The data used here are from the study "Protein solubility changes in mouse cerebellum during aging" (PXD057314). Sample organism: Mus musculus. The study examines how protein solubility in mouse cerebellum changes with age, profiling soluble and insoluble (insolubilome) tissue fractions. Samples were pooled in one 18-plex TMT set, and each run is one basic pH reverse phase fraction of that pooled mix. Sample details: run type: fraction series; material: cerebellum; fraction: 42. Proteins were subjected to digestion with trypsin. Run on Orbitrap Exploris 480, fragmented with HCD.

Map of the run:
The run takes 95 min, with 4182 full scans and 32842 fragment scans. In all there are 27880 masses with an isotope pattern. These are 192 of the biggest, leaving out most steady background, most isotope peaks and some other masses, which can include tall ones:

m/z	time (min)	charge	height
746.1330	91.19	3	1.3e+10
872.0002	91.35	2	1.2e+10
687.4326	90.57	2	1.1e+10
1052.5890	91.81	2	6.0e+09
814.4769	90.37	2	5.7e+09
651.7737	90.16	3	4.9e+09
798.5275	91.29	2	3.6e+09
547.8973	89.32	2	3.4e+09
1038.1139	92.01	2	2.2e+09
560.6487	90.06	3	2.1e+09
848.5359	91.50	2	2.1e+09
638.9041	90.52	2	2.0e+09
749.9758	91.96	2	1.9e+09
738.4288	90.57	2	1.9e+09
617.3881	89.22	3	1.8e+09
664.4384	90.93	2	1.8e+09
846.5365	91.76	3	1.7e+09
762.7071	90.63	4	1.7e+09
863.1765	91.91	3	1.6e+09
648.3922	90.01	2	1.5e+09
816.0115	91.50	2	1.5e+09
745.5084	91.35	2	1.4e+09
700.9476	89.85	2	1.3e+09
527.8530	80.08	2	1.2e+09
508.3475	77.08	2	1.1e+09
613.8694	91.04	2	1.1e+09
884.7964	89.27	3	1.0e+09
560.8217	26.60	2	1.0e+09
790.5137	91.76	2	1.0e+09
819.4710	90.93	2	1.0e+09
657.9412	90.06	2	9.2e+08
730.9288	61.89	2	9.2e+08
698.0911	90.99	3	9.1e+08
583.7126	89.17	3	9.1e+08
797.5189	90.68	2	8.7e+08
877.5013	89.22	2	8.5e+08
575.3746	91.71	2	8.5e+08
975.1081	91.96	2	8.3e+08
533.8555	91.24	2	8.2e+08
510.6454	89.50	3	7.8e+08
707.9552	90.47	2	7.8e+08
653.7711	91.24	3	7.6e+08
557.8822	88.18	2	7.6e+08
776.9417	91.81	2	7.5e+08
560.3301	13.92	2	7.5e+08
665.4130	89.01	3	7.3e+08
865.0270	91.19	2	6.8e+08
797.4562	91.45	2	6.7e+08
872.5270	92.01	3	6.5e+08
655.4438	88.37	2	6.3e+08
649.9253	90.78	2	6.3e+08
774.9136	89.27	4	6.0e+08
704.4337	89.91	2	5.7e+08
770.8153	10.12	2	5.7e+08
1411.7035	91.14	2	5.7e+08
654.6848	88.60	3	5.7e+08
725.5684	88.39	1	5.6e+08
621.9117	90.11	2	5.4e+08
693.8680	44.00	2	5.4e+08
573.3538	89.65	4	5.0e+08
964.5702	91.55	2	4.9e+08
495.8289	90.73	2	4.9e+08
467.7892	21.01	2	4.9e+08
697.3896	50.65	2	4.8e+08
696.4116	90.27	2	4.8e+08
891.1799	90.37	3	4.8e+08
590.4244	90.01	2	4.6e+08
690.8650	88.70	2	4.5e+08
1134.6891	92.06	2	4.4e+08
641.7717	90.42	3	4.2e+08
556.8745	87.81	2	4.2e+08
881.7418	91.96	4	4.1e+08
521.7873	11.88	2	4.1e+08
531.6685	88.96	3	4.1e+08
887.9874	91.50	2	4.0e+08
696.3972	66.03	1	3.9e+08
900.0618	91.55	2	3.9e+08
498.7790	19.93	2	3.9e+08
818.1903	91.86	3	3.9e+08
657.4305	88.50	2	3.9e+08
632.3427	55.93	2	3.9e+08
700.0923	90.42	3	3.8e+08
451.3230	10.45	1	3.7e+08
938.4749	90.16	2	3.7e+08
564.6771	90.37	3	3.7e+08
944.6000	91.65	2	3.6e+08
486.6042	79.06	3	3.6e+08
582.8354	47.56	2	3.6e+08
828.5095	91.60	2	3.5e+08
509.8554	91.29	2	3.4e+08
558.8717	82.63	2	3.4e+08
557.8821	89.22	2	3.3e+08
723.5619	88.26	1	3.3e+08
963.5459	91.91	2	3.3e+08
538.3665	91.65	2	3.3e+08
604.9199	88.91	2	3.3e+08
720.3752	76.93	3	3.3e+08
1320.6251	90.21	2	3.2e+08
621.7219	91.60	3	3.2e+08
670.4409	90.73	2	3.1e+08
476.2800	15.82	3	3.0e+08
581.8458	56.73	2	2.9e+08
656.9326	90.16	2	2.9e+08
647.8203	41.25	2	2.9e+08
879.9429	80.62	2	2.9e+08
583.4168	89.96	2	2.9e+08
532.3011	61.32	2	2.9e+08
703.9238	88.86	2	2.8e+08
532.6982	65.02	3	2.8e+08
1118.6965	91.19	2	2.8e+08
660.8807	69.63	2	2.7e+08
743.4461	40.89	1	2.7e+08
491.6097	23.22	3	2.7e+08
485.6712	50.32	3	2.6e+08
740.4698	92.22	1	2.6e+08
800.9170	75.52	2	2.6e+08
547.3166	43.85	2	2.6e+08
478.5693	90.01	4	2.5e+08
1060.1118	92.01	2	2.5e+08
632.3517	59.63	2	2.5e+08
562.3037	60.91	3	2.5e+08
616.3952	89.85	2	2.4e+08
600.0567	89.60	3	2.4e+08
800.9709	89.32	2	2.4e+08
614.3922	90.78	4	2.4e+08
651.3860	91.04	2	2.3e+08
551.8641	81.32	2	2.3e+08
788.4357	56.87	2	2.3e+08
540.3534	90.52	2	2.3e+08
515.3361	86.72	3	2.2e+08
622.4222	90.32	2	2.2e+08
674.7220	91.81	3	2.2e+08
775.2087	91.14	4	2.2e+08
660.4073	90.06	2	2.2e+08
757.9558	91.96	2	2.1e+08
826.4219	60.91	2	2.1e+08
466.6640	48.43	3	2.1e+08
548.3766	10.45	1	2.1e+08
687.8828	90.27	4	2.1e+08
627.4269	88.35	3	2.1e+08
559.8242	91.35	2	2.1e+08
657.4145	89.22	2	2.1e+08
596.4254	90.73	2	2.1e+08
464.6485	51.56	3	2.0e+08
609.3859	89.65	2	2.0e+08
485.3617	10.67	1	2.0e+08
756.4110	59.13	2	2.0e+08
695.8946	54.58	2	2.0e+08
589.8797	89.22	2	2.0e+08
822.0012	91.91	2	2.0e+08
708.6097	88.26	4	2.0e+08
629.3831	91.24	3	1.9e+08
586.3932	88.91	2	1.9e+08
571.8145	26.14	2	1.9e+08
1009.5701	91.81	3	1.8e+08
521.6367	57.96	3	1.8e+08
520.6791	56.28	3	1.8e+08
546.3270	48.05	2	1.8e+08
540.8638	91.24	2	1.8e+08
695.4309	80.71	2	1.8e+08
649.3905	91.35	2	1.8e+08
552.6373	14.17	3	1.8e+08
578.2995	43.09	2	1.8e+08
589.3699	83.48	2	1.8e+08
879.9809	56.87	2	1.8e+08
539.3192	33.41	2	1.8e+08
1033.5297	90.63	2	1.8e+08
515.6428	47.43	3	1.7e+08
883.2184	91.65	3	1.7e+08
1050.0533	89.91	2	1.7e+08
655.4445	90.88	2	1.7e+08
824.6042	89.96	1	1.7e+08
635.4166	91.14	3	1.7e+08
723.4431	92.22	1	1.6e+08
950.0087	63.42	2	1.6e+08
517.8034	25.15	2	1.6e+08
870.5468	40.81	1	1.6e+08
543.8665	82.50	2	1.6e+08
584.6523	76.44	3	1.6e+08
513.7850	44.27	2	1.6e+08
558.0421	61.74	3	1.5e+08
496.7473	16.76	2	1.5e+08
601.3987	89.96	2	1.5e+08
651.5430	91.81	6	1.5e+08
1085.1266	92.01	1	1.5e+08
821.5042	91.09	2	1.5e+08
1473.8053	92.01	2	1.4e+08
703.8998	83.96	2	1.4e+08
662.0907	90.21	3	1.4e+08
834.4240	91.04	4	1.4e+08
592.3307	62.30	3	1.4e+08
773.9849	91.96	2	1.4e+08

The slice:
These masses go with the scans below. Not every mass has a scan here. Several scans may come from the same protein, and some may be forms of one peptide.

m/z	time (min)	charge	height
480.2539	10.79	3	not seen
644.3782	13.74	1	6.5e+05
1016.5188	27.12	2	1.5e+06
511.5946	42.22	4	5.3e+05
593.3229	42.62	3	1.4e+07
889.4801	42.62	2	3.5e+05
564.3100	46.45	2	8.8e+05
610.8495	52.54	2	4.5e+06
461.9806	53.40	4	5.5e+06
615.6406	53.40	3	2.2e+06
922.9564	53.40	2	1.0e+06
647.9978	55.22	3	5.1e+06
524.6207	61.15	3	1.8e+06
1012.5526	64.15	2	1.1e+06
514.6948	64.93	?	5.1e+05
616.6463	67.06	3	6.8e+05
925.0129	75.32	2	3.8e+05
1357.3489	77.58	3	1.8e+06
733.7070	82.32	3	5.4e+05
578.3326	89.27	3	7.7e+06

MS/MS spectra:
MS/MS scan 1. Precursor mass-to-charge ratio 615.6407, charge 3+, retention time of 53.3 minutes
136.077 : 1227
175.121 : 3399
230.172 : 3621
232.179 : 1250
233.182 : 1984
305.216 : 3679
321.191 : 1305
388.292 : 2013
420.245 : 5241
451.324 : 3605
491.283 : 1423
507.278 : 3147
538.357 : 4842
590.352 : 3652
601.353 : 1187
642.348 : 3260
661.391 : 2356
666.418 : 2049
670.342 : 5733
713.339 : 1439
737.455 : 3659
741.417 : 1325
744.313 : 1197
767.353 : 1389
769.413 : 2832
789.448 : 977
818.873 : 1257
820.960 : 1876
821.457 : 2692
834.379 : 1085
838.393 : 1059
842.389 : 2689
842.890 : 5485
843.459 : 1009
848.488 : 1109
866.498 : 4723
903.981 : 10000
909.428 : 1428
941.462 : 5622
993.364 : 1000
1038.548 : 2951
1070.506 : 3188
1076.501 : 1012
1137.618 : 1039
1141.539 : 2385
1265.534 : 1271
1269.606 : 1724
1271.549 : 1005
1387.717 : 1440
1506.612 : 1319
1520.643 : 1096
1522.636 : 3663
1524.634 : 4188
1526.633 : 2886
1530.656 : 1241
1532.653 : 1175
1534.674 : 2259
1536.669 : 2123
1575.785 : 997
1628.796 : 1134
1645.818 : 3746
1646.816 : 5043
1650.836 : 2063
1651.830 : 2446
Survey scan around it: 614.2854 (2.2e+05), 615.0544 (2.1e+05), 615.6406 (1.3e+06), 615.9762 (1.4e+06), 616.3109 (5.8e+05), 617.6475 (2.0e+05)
Peak labels: 175.121 y1 +R; 767.353 y5; 838.393 y6 +A; 909.428 y7 +A; 491.283 b2 +(tmtpro)-GE; 590.352 b3 +V; 661.391 b4 +A; 789.448 b5 +Q; 136.077 immonium Y; 305.216 tag ion
Putative peptide: (tmtpro)-GEVAQM(ox)AAYYEHR
Chance of being right: 90%
From: Replication factor C subunit 3 (Rfc3, Q8R323)

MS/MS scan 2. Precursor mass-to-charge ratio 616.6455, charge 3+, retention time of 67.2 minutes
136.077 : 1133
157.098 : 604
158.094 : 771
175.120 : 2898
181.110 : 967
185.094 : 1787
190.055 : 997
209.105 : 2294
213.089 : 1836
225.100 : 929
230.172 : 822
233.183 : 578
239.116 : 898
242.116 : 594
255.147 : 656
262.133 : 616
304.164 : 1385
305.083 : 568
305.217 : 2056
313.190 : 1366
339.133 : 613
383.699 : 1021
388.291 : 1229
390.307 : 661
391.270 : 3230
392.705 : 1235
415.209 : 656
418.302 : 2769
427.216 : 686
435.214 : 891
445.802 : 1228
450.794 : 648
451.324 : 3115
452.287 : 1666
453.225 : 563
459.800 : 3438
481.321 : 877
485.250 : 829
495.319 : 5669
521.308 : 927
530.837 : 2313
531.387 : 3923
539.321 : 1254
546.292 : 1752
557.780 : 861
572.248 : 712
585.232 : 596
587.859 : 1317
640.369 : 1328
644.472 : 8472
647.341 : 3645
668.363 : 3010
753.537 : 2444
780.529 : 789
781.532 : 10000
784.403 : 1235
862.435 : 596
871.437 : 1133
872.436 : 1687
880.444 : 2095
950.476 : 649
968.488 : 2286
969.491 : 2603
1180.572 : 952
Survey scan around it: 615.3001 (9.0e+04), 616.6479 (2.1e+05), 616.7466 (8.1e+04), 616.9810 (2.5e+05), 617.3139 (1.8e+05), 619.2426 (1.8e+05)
Peak labels: 175.120 y1 +R; 304.164 y2 +E; 546.292 y4 +LE; 647.341 y5 +T; 784.403 y6 +H; 392.705 y6 2+; 871.437 y7 +S; 968.488 y8 +P; 1180.572 y10 +PD; 452.287 b1 +(tmtpro)-F; 539.321 b2 +S; 668.363 b3 +E; 880.444 b5 +PD; 158.094 y1-NH3; 383.699 y6-H2O 2+; 427.216 y7-H2O 2+; 950.476 y8-H2O; 521.308 b2-H2O; 862.435 b5-H2O; 640.369 a3; 305.217 tag ion; 969.491 y8 M+1
Putative peptide: (tmtpro)-FSEPDPSHTLEER
Chance of being right: 99%
From: SPARC-related modular calcium-binding protein 1 (Smoc1, Q8BLY1)

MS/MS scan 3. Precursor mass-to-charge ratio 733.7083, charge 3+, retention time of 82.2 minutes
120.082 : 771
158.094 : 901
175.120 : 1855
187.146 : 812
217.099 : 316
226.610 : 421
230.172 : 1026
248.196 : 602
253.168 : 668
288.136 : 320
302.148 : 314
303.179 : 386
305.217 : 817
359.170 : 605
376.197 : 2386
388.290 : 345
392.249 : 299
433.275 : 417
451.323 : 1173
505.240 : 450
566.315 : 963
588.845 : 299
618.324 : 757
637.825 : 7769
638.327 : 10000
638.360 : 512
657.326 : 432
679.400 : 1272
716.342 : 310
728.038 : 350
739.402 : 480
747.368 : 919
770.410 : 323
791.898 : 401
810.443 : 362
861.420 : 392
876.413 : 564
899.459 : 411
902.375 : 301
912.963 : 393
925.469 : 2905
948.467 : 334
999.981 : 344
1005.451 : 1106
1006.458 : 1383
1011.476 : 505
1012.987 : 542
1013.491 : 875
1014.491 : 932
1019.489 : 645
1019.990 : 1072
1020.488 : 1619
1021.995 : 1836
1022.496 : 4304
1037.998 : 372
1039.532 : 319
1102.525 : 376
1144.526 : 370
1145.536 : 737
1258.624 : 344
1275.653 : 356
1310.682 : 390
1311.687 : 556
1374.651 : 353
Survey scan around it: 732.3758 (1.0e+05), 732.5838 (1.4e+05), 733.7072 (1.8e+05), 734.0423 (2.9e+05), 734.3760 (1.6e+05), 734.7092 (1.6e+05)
Peak labels: 175.120 y1 +R; 376.197 y4 +GGS; 505.240 y5 +E; 618.324 y6 +L; 747.368 y7 +E; 876.413 y8 +E; 1005.451 y9 +E; 637.825 y11 2+ +IR; 392.249 b1 +(tmtpro)-S; 566.315 b3 +SS; 679.400 b4 +L; 810.443 b5 +M; 925.469 b6 +D; 158.094 y1-NH3; 302.148 y3-NH3; 359.170 y4-NH3; 1144.526 y10-NH3; 728.038 precursor-NH3 3+; 305.217 tag ion; 638.327 y11 2+ M+1; 1006.458 y9 M+1
Putative peptide: (tmtpro)-SSSLMDIREEELEGGSR
Chance of being right: 99%
From: Alsin (Als2, Q920R0)

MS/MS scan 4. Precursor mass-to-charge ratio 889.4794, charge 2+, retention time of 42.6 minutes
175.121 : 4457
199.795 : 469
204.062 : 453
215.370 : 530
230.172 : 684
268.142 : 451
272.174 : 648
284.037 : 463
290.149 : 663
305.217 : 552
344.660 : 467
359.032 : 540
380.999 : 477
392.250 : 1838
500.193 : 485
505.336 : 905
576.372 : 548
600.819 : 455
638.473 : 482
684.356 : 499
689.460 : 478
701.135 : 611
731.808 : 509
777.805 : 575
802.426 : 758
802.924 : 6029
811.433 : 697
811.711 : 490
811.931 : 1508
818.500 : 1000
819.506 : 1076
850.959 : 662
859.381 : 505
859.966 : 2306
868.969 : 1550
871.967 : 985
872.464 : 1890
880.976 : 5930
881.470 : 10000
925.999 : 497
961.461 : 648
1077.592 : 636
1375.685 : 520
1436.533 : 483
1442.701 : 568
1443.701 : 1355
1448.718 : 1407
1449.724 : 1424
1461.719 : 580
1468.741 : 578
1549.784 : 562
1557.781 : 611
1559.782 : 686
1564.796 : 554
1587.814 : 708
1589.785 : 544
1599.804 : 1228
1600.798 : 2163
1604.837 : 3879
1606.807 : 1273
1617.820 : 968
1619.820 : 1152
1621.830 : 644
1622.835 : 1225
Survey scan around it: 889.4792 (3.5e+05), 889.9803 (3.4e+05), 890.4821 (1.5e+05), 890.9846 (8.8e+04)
Peak labels: 175.121 y1 +R; 290.149 y2 +D; 392.250 b1 +(tmtpro)-S; 505.336 b2 +L; 576.372 b3 +A; 689.460 b4 +L; 818.500 b5 +E; 802.426 b11 2+; 684.356 y5-H2O; 880.976 precursor-NH3 2+; 305.217 tag ion; 881.470 precursor-NH3 2+ M+1
Putative peptide: (tmtpro)-SLALEEEQRQDR
Chance of being right: 99%
From: Protein-cysteine N-palmitoyltransferase HHAT-like protein (Hhatl, Q9D1G3)

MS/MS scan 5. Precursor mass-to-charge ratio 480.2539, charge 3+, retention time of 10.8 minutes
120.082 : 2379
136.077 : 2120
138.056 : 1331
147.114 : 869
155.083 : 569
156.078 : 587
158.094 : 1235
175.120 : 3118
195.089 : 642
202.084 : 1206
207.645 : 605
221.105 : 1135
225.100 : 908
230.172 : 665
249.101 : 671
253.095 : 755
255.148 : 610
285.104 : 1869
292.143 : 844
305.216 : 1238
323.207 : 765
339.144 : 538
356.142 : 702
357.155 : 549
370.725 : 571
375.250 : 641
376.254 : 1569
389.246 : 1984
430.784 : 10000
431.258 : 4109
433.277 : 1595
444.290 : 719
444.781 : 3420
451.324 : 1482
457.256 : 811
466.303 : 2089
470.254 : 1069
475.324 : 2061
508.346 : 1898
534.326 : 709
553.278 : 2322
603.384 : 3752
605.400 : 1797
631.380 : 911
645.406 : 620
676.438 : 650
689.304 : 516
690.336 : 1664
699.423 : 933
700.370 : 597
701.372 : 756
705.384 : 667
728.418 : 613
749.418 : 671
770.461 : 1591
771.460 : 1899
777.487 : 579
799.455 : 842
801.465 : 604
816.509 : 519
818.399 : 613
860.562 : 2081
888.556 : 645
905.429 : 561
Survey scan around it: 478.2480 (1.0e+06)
Peak labels: 175.120 y1 +R; 553.278 y4 +SQY; 690.336 y5 +H; 818.399 y6 +Q; 905.429 y7 +S; 433.277 b1 +(tmtpro)-Q; 534.326 b2 +T; 749.418 b4 +SQ; 158.094 y1-NH3; 136.077 immonium Y; 305.216 tag ion
Putative peptide: (tmtpro)-QTSQHSQYR
Chance of being right: 99%
From: Pleckstrin homology domain-containing family O member 1 (Plekho1, Q9JIY0)

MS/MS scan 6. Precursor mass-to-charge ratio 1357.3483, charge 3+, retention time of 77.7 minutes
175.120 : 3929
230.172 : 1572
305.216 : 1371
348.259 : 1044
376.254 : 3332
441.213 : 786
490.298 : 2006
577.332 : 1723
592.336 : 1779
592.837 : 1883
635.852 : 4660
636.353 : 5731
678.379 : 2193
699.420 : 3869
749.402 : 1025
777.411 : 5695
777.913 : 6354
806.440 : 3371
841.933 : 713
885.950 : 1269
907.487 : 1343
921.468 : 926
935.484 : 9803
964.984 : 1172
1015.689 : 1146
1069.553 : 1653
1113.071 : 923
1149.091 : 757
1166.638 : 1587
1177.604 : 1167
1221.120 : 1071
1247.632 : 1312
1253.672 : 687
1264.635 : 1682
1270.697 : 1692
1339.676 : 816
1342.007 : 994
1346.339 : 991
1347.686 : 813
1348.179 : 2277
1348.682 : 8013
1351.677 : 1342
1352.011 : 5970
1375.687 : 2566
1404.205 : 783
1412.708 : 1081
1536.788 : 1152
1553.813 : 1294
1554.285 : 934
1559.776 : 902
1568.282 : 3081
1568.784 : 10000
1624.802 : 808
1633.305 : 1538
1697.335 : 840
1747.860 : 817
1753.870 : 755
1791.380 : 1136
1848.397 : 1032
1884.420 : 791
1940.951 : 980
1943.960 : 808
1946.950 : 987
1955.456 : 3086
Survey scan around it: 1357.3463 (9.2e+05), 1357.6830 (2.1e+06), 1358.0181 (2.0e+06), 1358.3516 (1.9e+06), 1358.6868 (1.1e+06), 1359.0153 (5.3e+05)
Peak labels: 175.120 y1 +R; 699.420 y7; 592.336 y12 2+; 1270.697 y13 +S; 635.852 y13 2+; 1553.813 y16 +GPE; 777.411 y16 2+; 841.933 y17 2+ +E; 1069.553 y22 2+; 1113.071 y23 2+ +S; 1348.179 y29 2+; 1568.282 y33 2+; 376.254 b1 +(tmtpro)-A; 490.298 b2 +N; 577.332 b3 +S; 678.379 b4 +T; 806.440 b5 +Q; 935.484 b6 +E; 1247.632 b9 +PSQ; 1375.687 b10 +Q; 1166.638 y12-NH3; 1253.672 y13-NH3; 1536.788 y16-NH3; 1339.676 y29-NH3 2+; 1559.776 y33-NH3 2+; 348.259 a1; 907.487 a6; 1347.686 a10; 1351.677 precursor-NH3 3+; 441.213 internal-PSQQ; 305.216 tag ion; 592.837 y12 2+ M+1; 636.353 y13 2+ M+1; 777.913 y16 2+ M+1; 1352.011 precursor-NH3 3+ M+1; 1568.784 y33 2+ M+1
Putative peptide: (tmtpro)-ANSTQEPSQQPASSGASPLSASEGPESPGSSRPSVAGLR
Chance of being right: 90%
From: PDZ and LIM domain protein 5 (Pdlim5, Q8CI51)

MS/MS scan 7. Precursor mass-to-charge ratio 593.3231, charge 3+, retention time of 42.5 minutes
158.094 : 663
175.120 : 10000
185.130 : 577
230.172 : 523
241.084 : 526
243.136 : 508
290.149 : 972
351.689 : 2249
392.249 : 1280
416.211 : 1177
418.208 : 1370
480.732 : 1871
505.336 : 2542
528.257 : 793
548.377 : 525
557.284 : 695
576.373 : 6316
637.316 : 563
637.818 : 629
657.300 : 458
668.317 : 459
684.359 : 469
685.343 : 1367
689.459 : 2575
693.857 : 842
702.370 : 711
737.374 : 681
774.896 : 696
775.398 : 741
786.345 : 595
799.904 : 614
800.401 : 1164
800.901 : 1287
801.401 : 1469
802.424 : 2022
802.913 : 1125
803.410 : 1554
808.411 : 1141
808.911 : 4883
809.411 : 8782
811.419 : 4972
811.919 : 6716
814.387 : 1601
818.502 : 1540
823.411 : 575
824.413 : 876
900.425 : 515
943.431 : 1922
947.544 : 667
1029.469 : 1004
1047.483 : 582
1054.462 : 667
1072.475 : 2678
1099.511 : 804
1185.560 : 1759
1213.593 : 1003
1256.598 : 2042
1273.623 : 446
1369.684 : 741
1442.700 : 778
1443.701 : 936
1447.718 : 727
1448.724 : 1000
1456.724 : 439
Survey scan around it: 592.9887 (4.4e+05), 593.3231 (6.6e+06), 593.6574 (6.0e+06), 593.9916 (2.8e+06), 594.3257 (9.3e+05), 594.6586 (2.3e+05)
The same neutral mass as scan 4, at another charge and at about the same time. Shared peaks include that scan's b1, b2, b3, b4, b5, b11 2+, y1 and y2.
Peak labels: 175.120 y1 +R; 290.149 y2 +D; 418.208 y3 +Q; 702.370 y5 +QR; 351.689 y5 2+; 416.211 y6 2+ +E; 480.732 y7 2+ +E; 1273.623 y10 +ALE; 637.316 y10 2+; 693.857 y11 2+ +L; 392.249 b1 +(tmtpro)-S; 505.336 b2 +L; 576.373 b3 +A; 689.459 b4 +L; 818.502 b5 +E; 947.544 b6 +E; 802.424 b11 2+; 158.094 y1-NH3; 557.284 y4-NH3; 684.359 y5-H2O; 685.343 y5-NH3; 814.387 y6-NH3; 943.431 y7-NH3; 1072.475 y8-NH3; 1185.560 y9-NH3; 1256.598 y10-NH3; 1369.684 y11-NH3; 548.377 a3; 185.130 internal-LA; 243.136 internal-LE; 528.257 internal-QRQD; 637.818 y10 2+ M+1
Putative peptide: (tmtpro)-SLALEEEQRQDR
Chance of being right: 99%
From: Protein-cysteine N-palmitoyltransferase HHAT-like protein (Hhatl, Q9D1G3)

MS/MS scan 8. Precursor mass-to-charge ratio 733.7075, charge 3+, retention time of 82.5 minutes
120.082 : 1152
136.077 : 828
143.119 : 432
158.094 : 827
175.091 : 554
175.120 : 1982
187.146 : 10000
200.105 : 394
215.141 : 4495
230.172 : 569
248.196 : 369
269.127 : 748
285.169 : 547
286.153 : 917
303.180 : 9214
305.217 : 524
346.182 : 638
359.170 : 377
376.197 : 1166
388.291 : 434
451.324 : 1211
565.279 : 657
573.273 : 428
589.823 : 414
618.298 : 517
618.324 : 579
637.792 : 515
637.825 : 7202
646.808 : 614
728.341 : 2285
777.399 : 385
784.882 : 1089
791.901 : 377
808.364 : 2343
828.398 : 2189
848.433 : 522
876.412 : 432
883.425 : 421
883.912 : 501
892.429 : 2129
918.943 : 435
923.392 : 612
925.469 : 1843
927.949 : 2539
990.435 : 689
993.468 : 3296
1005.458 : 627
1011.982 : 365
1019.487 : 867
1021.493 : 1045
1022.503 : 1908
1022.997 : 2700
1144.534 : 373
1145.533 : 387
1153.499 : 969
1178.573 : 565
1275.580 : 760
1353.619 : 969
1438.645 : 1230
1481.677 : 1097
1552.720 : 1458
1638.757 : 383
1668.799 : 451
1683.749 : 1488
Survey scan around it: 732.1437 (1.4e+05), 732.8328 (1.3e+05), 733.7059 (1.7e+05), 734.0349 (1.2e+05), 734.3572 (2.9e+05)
Same precursor as scan 3 and at about the same time. The peaks in common include scan 3's b6, y1, y4, y6, y8, y9 and y11 2+.
Peak labels: 175.120 y1 +R; 376.197 y4 +GGS; 618.324 y6 +LE; 876.412 y8 +EE; 1005.458 y9 +E; 637.825 y11 2+ +IR; 925.469 b6; 158.094 y1-NH3; 359.170 y4-NH3; 1144.534 y10-NH3; 305.217 tag ion; 1145.533 y10-NH3 M+1
Putative peptide: (tmtpro)-SSSLMDIREEELEGGSR
Chance of being right: 90%
From: Alsin (Als2, Q920R0)

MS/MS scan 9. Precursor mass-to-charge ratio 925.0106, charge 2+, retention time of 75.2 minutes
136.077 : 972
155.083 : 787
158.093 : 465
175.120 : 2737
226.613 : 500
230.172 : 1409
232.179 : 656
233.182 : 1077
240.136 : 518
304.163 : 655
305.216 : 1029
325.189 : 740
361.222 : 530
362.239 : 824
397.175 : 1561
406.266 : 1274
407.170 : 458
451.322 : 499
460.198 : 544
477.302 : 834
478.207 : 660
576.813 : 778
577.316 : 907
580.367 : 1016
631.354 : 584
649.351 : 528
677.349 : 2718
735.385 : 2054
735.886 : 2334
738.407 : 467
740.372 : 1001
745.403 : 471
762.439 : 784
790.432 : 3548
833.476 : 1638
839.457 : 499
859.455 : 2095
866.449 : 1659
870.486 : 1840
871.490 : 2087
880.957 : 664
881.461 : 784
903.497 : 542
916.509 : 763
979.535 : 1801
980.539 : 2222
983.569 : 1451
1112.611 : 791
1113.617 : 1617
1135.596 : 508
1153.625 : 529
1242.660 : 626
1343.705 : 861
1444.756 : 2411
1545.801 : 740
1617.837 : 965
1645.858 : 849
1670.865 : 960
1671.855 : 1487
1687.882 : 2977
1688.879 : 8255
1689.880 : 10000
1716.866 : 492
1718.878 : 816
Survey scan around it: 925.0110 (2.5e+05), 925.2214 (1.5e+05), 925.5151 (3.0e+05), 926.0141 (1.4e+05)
Peak labels: 175.120 y1 +R; 361.222 y3 +VS; 631.354 y6 +AQA; 870.486 y9 +PAA; 983.569 y10 +L; 1112.611 y11 +E; 406.266 b1 +(tmtpro)-T; 866.449 b5; 979.535 b6 +L; 158.093 y1-NH3; 580.367 a3; 305.216 tag ion; 980.539 b6 M+1
Putative peptide: (tmtpro)-TTTEELPAAAQAVSR
Chance of being right: 99%
From: Centrosomal protein 20 (Cep20, Q9CZS3)

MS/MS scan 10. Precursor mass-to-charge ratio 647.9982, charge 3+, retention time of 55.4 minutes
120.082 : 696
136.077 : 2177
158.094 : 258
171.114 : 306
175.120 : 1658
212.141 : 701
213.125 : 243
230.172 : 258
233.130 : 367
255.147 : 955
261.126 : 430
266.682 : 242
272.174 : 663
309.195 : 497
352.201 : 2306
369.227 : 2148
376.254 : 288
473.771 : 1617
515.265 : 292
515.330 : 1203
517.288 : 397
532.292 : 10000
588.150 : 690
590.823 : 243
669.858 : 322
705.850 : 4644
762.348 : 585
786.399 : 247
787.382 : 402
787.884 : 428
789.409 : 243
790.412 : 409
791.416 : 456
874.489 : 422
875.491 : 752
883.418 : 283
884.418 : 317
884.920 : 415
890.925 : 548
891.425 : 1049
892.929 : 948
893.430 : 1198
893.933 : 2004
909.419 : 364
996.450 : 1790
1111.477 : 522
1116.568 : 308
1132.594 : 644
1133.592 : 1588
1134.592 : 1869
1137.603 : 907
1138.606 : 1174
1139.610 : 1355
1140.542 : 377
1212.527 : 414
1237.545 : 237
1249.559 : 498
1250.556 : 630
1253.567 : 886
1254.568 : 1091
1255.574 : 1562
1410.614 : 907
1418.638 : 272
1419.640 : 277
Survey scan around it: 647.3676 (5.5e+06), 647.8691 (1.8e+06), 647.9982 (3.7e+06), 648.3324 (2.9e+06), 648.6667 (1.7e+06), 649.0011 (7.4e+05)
Peak labels: 175.120 y1 +R; 272.174 y2 +P; 369.227 y3 +P; 532.292 y4 +Y; 762.348 y6 +DD; 909.419 y7 +F; 996.450 y8 +S; 1111.477 y9 +D; 1212.527 y10 +T; 376.254 b1 +(tmtpro)-A; 266.682 b2 2+ +R; 473.771 b6 2+; 517.288 b7 2+ +S; 590.823 b8 2+ +F; 705.850 b10 2+ +DD; 787.382 b11 2+ +Y; 158.094 y1-NH3; 255.147 y2-NH3; 352.201 y3-NH3; 515.265 y4-NH3; 515.330 b2-NH3; 233.130 internal-YP-CO; 261.126 internal-YP; 120.082 immonium F; 136.077 immonium Y; 787.884 b11 2+ M+1
Putative peptide: (tmtpro)-ARPTTDSFDDYPPR
Chance of being right: 99%
From: Eukaryotic translation initiation factor 4B (Eif4b, Q8BGD9)

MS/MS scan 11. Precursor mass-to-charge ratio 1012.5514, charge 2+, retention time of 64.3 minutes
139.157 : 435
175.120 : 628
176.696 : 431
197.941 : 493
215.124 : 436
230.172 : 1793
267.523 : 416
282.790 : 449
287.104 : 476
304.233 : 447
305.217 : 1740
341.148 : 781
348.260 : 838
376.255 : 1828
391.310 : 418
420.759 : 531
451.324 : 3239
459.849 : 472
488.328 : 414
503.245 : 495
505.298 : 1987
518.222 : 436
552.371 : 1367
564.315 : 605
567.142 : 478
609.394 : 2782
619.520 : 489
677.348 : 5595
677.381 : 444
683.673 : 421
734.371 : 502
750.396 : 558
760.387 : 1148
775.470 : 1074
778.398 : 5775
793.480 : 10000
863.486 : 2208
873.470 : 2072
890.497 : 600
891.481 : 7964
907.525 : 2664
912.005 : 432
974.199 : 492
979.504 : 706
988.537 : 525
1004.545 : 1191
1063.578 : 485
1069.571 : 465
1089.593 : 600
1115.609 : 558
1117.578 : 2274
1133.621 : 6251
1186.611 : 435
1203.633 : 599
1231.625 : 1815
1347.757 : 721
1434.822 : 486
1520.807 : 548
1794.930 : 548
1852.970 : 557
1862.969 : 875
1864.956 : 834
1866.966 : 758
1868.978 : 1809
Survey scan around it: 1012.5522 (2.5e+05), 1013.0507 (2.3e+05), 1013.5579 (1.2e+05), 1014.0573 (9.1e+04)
Peak labels: 451.324 y1 +K(tmtpro); 552.371 y2 +T; 609.394 y3 +G; 793.480 y5 +PS; 907.525 y6 +N; 1133.621 y8 +PE; 1347.757 y10 +TL; 376.255 b1 +(tmtpro)-A; 505.298 b2 +E; 677.348 b4 +GD; 778.398 b5 +T; 891.481 b6 +L; 988.537 b7 +P; 1117.578 b8 +E; 1231.625 b9 +N; 775.470 y5-H2O; 890.497 y6-NH3; 1115.609 y8-H2O; 760.387 b5-H2O; 873.470 b6-H2O; 348.260 a1; 750.396 a5; 863.486 a6; 1203.633 a9; 341.148 internal-PEN; 305.217 tag ion
Putative peptide: (tmtpro)-AEGDTLPENPSGTK(tmtpro)
Chance of being right: 99%
From: Alsin (Als2, Q920R0)

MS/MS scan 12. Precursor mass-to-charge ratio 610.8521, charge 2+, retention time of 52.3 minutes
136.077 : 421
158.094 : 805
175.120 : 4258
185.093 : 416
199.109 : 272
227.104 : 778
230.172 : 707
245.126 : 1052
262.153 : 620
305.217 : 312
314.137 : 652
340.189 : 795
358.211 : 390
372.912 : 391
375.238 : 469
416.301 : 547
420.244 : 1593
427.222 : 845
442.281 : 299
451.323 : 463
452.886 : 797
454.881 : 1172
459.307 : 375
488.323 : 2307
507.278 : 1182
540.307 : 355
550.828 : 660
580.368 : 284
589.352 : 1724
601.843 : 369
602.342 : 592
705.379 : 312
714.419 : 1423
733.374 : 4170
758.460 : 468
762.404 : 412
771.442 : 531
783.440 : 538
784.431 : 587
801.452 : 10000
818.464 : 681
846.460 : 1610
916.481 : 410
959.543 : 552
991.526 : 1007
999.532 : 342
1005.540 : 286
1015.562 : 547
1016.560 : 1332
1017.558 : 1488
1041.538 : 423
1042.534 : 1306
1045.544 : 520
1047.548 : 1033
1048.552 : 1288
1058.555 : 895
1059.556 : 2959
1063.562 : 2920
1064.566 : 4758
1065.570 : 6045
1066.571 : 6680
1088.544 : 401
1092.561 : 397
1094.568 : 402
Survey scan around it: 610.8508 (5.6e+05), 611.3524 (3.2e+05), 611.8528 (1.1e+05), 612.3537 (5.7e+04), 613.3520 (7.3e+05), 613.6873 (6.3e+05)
Peak labels: 175.120 y1 +R; 262.153 y2 +S; 375.238 y3 +L; 488.323 y4 +I; 714.419 y6 +PE; 801.452 y7 +S; 420.244 b1 +(tmtpro)-D; 507.278 b2 +S; 733.374 b4 +PE; 846.460 b5 +I; 959.543 b6 +L; 158.094 y1-NH3; 245.126 y2-NH3; 358.211 y3-NH3; 783.440 y7-H2O; 784.431 y7-NH3; 705.379 a4; 818.464 a5; 601.843 precursor-H2O 2+; 602.342 precursor-NH3 2+; 314.137 internal-SPE; 340.189 internal-PEI; 427.222 internal-SPEI; 540.307 internal-PEILS; 305.217 tag ion
Putative peptide: (tmtpro)-DSPEILSR
Chance of being right: 99%
From: Alsin (Als2, Q920R0)

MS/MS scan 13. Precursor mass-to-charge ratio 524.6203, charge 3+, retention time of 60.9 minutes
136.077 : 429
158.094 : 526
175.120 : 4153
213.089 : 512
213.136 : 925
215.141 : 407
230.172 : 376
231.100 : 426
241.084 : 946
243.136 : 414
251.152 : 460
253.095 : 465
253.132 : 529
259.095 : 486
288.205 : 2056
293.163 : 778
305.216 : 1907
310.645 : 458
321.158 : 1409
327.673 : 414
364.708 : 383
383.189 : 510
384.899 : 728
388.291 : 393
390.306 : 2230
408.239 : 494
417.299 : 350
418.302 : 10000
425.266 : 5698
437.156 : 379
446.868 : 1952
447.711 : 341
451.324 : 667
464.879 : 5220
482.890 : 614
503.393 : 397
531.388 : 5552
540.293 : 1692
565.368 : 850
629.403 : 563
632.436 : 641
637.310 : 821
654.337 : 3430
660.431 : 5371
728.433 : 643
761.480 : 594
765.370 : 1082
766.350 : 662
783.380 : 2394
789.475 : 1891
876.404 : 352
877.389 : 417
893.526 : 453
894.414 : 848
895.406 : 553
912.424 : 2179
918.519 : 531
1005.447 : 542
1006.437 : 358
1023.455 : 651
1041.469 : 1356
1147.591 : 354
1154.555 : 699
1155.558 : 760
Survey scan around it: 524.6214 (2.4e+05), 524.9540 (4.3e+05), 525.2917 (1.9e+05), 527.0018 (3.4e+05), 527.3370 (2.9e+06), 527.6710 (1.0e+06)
Peak labels: 175.120 y1 +R; 288.205 y2 +L; 425.266 y3 +H; 213.136 y3 2+; 540.293 y4 +D; 654.337 y5 +N; 327.673 y5 2+; 783.380 y6 +E; 912.424 y7 +E; 1041.469 y8 +E; 1154.555 y9 +L; 418.302 b1 +(tmtpro)-L; 531.388 b2 +L; 660.431 b3 +E; 789.475 b4 +E; 918.519 b5 +E; 1147.591 b7 +ND; 158.094 y1-NH3; 408.239 y3-NH3; 637.310 y5-NH3; 765.370 y6-H2O; 766.350 y6-NH3; 383.189 y6-H2O 2+; 894.414 y7-H2O; 895.406 y7-NH3; 447.711 y7-H2O 2+; 1023.455 y8-H2O; 390.306 a1; 503.393 a2; 632.436 a3; 761.480 a4; 215.141 internal-LE-CO; 231.100 internal-EE-CO; 241.084 internal-EE-H2O; 243.136 internal-LE; 251.152 internal-HL; 253.095 internal-DH; 259.095 internal-EE; 305.216 tag ion; 1155.558 y9 M+1
Putative peptide: (tmtpro)-LLEEENDHLR
Chance of being right: 99%
From: Isoform A of Huntingtin-associated protein 1 (Hap1, O35668-2) (or a close relative)

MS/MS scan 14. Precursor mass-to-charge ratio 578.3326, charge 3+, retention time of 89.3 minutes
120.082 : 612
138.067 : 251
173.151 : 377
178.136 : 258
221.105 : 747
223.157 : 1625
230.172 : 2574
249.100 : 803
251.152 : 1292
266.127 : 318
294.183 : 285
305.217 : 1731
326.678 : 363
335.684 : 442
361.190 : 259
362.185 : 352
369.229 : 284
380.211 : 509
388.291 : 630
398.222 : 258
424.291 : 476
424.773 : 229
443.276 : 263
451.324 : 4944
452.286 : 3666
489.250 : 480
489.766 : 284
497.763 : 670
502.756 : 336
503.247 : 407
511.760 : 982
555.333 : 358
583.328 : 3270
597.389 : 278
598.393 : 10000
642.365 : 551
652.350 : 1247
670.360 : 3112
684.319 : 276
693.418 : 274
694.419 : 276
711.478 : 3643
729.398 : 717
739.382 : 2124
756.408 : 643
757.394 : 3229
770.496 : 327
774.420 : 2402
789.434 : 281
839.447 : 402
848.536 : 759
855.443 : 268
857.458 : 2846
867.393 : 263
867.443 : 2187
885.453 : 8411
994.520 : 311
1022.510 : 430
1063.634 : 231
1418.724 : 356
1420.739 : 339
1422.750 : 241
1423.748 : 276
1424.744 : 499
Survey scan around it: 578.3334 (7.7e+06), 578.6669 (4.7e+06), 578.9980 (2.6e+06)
Peak labels: 451.324 y1 +K(tmtpro); 598.393 y2 +F; 711.478 y3 +L; 848.536 y4 +H; 424.773 y4 2+; 1063.634 y6 +SQ; 452.286 b1 +(tmtpro)-F; 583.328 b2 +M; 670.360 b3 +S; 757.394 b4 +S; 885.453 b5 +Q; 1022.510 b6 +H; 511.760 b6 2+; 652.350 b3-H2O; 739.382 b4-H2O; 867.443 b5-H2O; 502.756 b6-H2O 2+; 503.247 b6-NH3 2+; 424.291 a1; 555.333 a2; 642.365 a3; 729.398 a4; 857.458 a5; 994.520 a6; 223.157 internal-HL-CO; 251.152 internal-HL; 266.127 internal-QH; 398.222 internal-HLF; 120.082 immonium F; 305.217 tag ion
Putative peptide: (tmtpro)-FMSSQHLFK(tmtpro)
Chance of being right: 99%
From: Brefeldin A-inhibited guanine nucleotide-exchange protein 2 (Arfgef2, A2A5R2)

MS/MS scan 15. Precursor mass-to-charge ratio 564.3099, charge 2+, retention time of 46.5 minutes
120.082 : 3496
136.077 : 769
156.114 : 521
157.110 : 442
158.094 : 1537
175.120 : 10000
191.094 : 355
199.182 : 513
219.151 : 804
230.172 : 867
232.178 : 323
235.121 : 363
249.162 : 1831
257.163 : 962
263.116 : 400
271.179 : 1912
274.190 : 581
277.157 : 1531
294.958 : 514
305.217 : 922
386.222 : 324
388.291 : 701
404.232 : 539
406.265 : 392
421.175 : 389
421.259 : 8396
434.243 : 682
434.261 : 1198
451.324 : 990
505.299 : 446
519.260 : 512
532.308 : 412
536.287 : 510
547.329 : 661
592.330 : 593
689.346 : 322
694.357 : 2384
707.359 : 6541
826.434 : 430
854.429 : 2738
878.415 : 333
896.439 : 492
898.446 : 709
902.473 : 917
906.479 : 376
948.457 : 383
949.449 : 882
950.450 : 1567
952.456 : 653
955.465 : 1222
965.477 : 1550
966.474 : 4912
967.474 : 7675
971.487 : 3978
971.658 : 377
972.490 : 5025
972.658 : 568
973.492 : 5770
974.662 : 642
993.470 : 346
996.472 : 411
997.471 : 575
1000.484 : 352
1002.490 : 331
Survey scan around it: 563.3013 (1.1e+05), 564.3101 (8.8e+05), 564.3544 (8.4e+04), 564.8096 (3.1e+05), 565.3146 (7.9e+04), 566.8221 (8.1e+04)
Peak labels: 175.120 y1 +R; 274.190 y2 +V; 421.259 y3 +F; 536.287 y4 +D; 694.357 y6 +AS; 434.261 b1 +(tmtpro)-E; 505.299 b2 +A; 592.330 b3 +S; 707.359 b4 +D; 854.429 b5 +F; 157.110 y1-H2O; 158.094 y1-NH3; 257.163 y2-NH3; 404.232 y3-NH3; 519.260 y4-NH3; 689.346 b4-H2O; 406.265 a1; 826.434 a5; 421.175 internal-ASDF; 120.082 immonium F; 305.217 tag ion
Putative peptide: (tmtpro)-EASDFVR
Chance of being right: 99%
From: Solute carrier family 25 member 36 (Slc25a36, Q922G0)

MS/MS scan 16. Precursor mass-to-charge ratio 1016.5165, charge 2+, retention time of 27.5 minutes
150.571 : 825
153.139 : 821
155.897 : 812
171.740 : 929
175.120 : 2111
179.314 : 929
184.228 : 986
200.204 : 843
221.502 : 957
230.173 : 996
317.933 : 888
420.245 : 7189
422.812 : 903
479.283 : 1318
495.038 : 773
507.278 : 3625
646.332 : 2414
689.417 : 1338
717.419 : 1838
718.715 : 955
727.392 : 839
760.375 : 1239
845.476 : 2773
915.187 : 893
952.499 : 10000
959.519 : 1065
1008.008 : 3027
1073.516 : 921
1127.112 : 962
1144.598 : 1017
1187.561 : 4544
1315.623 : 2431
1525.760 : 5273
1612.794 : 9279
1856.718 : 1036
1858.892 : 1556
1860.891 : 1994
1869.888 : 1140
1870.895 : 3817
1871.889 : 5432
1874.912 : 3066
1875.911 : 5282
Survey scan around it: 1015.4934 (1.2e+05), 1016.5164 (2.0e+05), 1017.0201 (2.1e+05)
Peak labels: 175.120 y1 +R; 646.332 y6; 760.375 y7 +N; 1073.516 y10 +GQQ; 1187.561 y12 +GG; 1315.623 y13 +Q; 1525.760 y15 +PL; 1612.794 y16 +S; 420.245 b1 +(tmtpro)-D; 507.278 b2 +S; 717.419 b4 +PL; 845.476 b5 +Q; 959.519 b7 +GG; 1144.598 b9 +GQ; 479.283 a2; 689.417 a4; 1008.008 precursor-NH3 2+
Putative peptide: (tmtpro)-DSPLQGGGQQNSQAGQR
Chance of being right: 99%
From: Mitogen-activated protein kinase kinase kinase kinase 4 (Map4k4, P97820)

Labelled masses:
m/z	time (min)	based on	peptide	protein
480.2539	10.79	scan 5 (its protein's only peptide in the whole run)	(tmtpro)-QTSQHSQYR	Plekho1 (rests on one peptide)
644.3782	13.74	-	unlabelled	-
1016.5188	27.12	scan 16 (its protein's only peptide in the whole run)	(tmtpro)-DSPLQGGGQQNSQAGQR	Map4k4 (rests on one peptide)
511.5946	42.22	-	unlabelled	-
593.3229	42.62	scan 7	(tmtpro)-SLALEEEQRQDR	Hhatl
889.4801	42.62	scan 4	(tmtpro)-SLALEEEQRQDR	Hhatl
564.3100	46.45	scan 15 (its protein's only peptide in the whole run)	(tmtpro)-EASDFVR	Slc25a36 (rests on one peptide)
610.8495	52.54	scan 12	(tmtpro)-DSPEILSR	Als2
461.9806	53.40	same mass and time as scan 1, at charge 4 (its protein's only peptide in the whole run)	(tmtpro)-GEVAQM(ox)AAYYEHR	Rfc3 (rests on one peptide)
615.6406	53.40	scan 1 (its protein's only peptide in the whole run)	(tmtpro)-GEVAQM(ox)AAYYEHR	Rfc3 (rests on one peptide)
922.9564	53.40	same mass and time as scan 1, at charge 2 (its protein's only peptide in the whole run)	(tmtpro)-GEVAQM(ox)AAYYEHR	Rfc3 (rests on one peptide)
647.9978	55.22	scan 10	(tmtpro)-ARPTTDSFDDYPPR	Eif4b
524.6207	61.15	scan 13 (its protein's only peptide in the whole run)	(tmtpro)-LLEEENDHLR	Hap1 (or a close relative) (rests on one peptide)
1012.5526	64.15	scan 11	(tmtpro)-AEGDTLPENPSGTK(tmtpro)	Als2
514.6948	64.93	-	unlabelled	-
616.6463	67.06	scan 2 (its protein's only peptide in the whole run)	(tmtpro)-FSEPDPSHTLEER	Smoc1 (rests on one peptide)
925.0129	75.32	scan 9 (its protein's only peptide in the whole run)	(tmtpro)-TTTEELPAAAQAVSR	Cep20 (rests on one peptide)
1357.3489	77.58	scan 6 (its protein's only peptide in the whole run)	(tmtpro)-ANSTQEPSQQPASSGASPLSASEGPESPGSSRPSVAGLR	Pdlim5 (rests on one peptide)
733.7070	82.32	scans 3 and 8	(tmtpro)-SSSLMDIREEELEGGSR	Als2
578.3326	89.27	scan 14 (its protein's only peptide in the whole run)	(tmtpro)-FMSSQHLFK(tmtpro)	Arfgef2 (rests on one peptide)

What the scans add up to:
- Scans 3, 8, 11 and 12: 3 peptides of Alsin (Als2, Q920R0). These scans cover residues 458-474, 638-651 and 1328-1335 of its 1651 residues.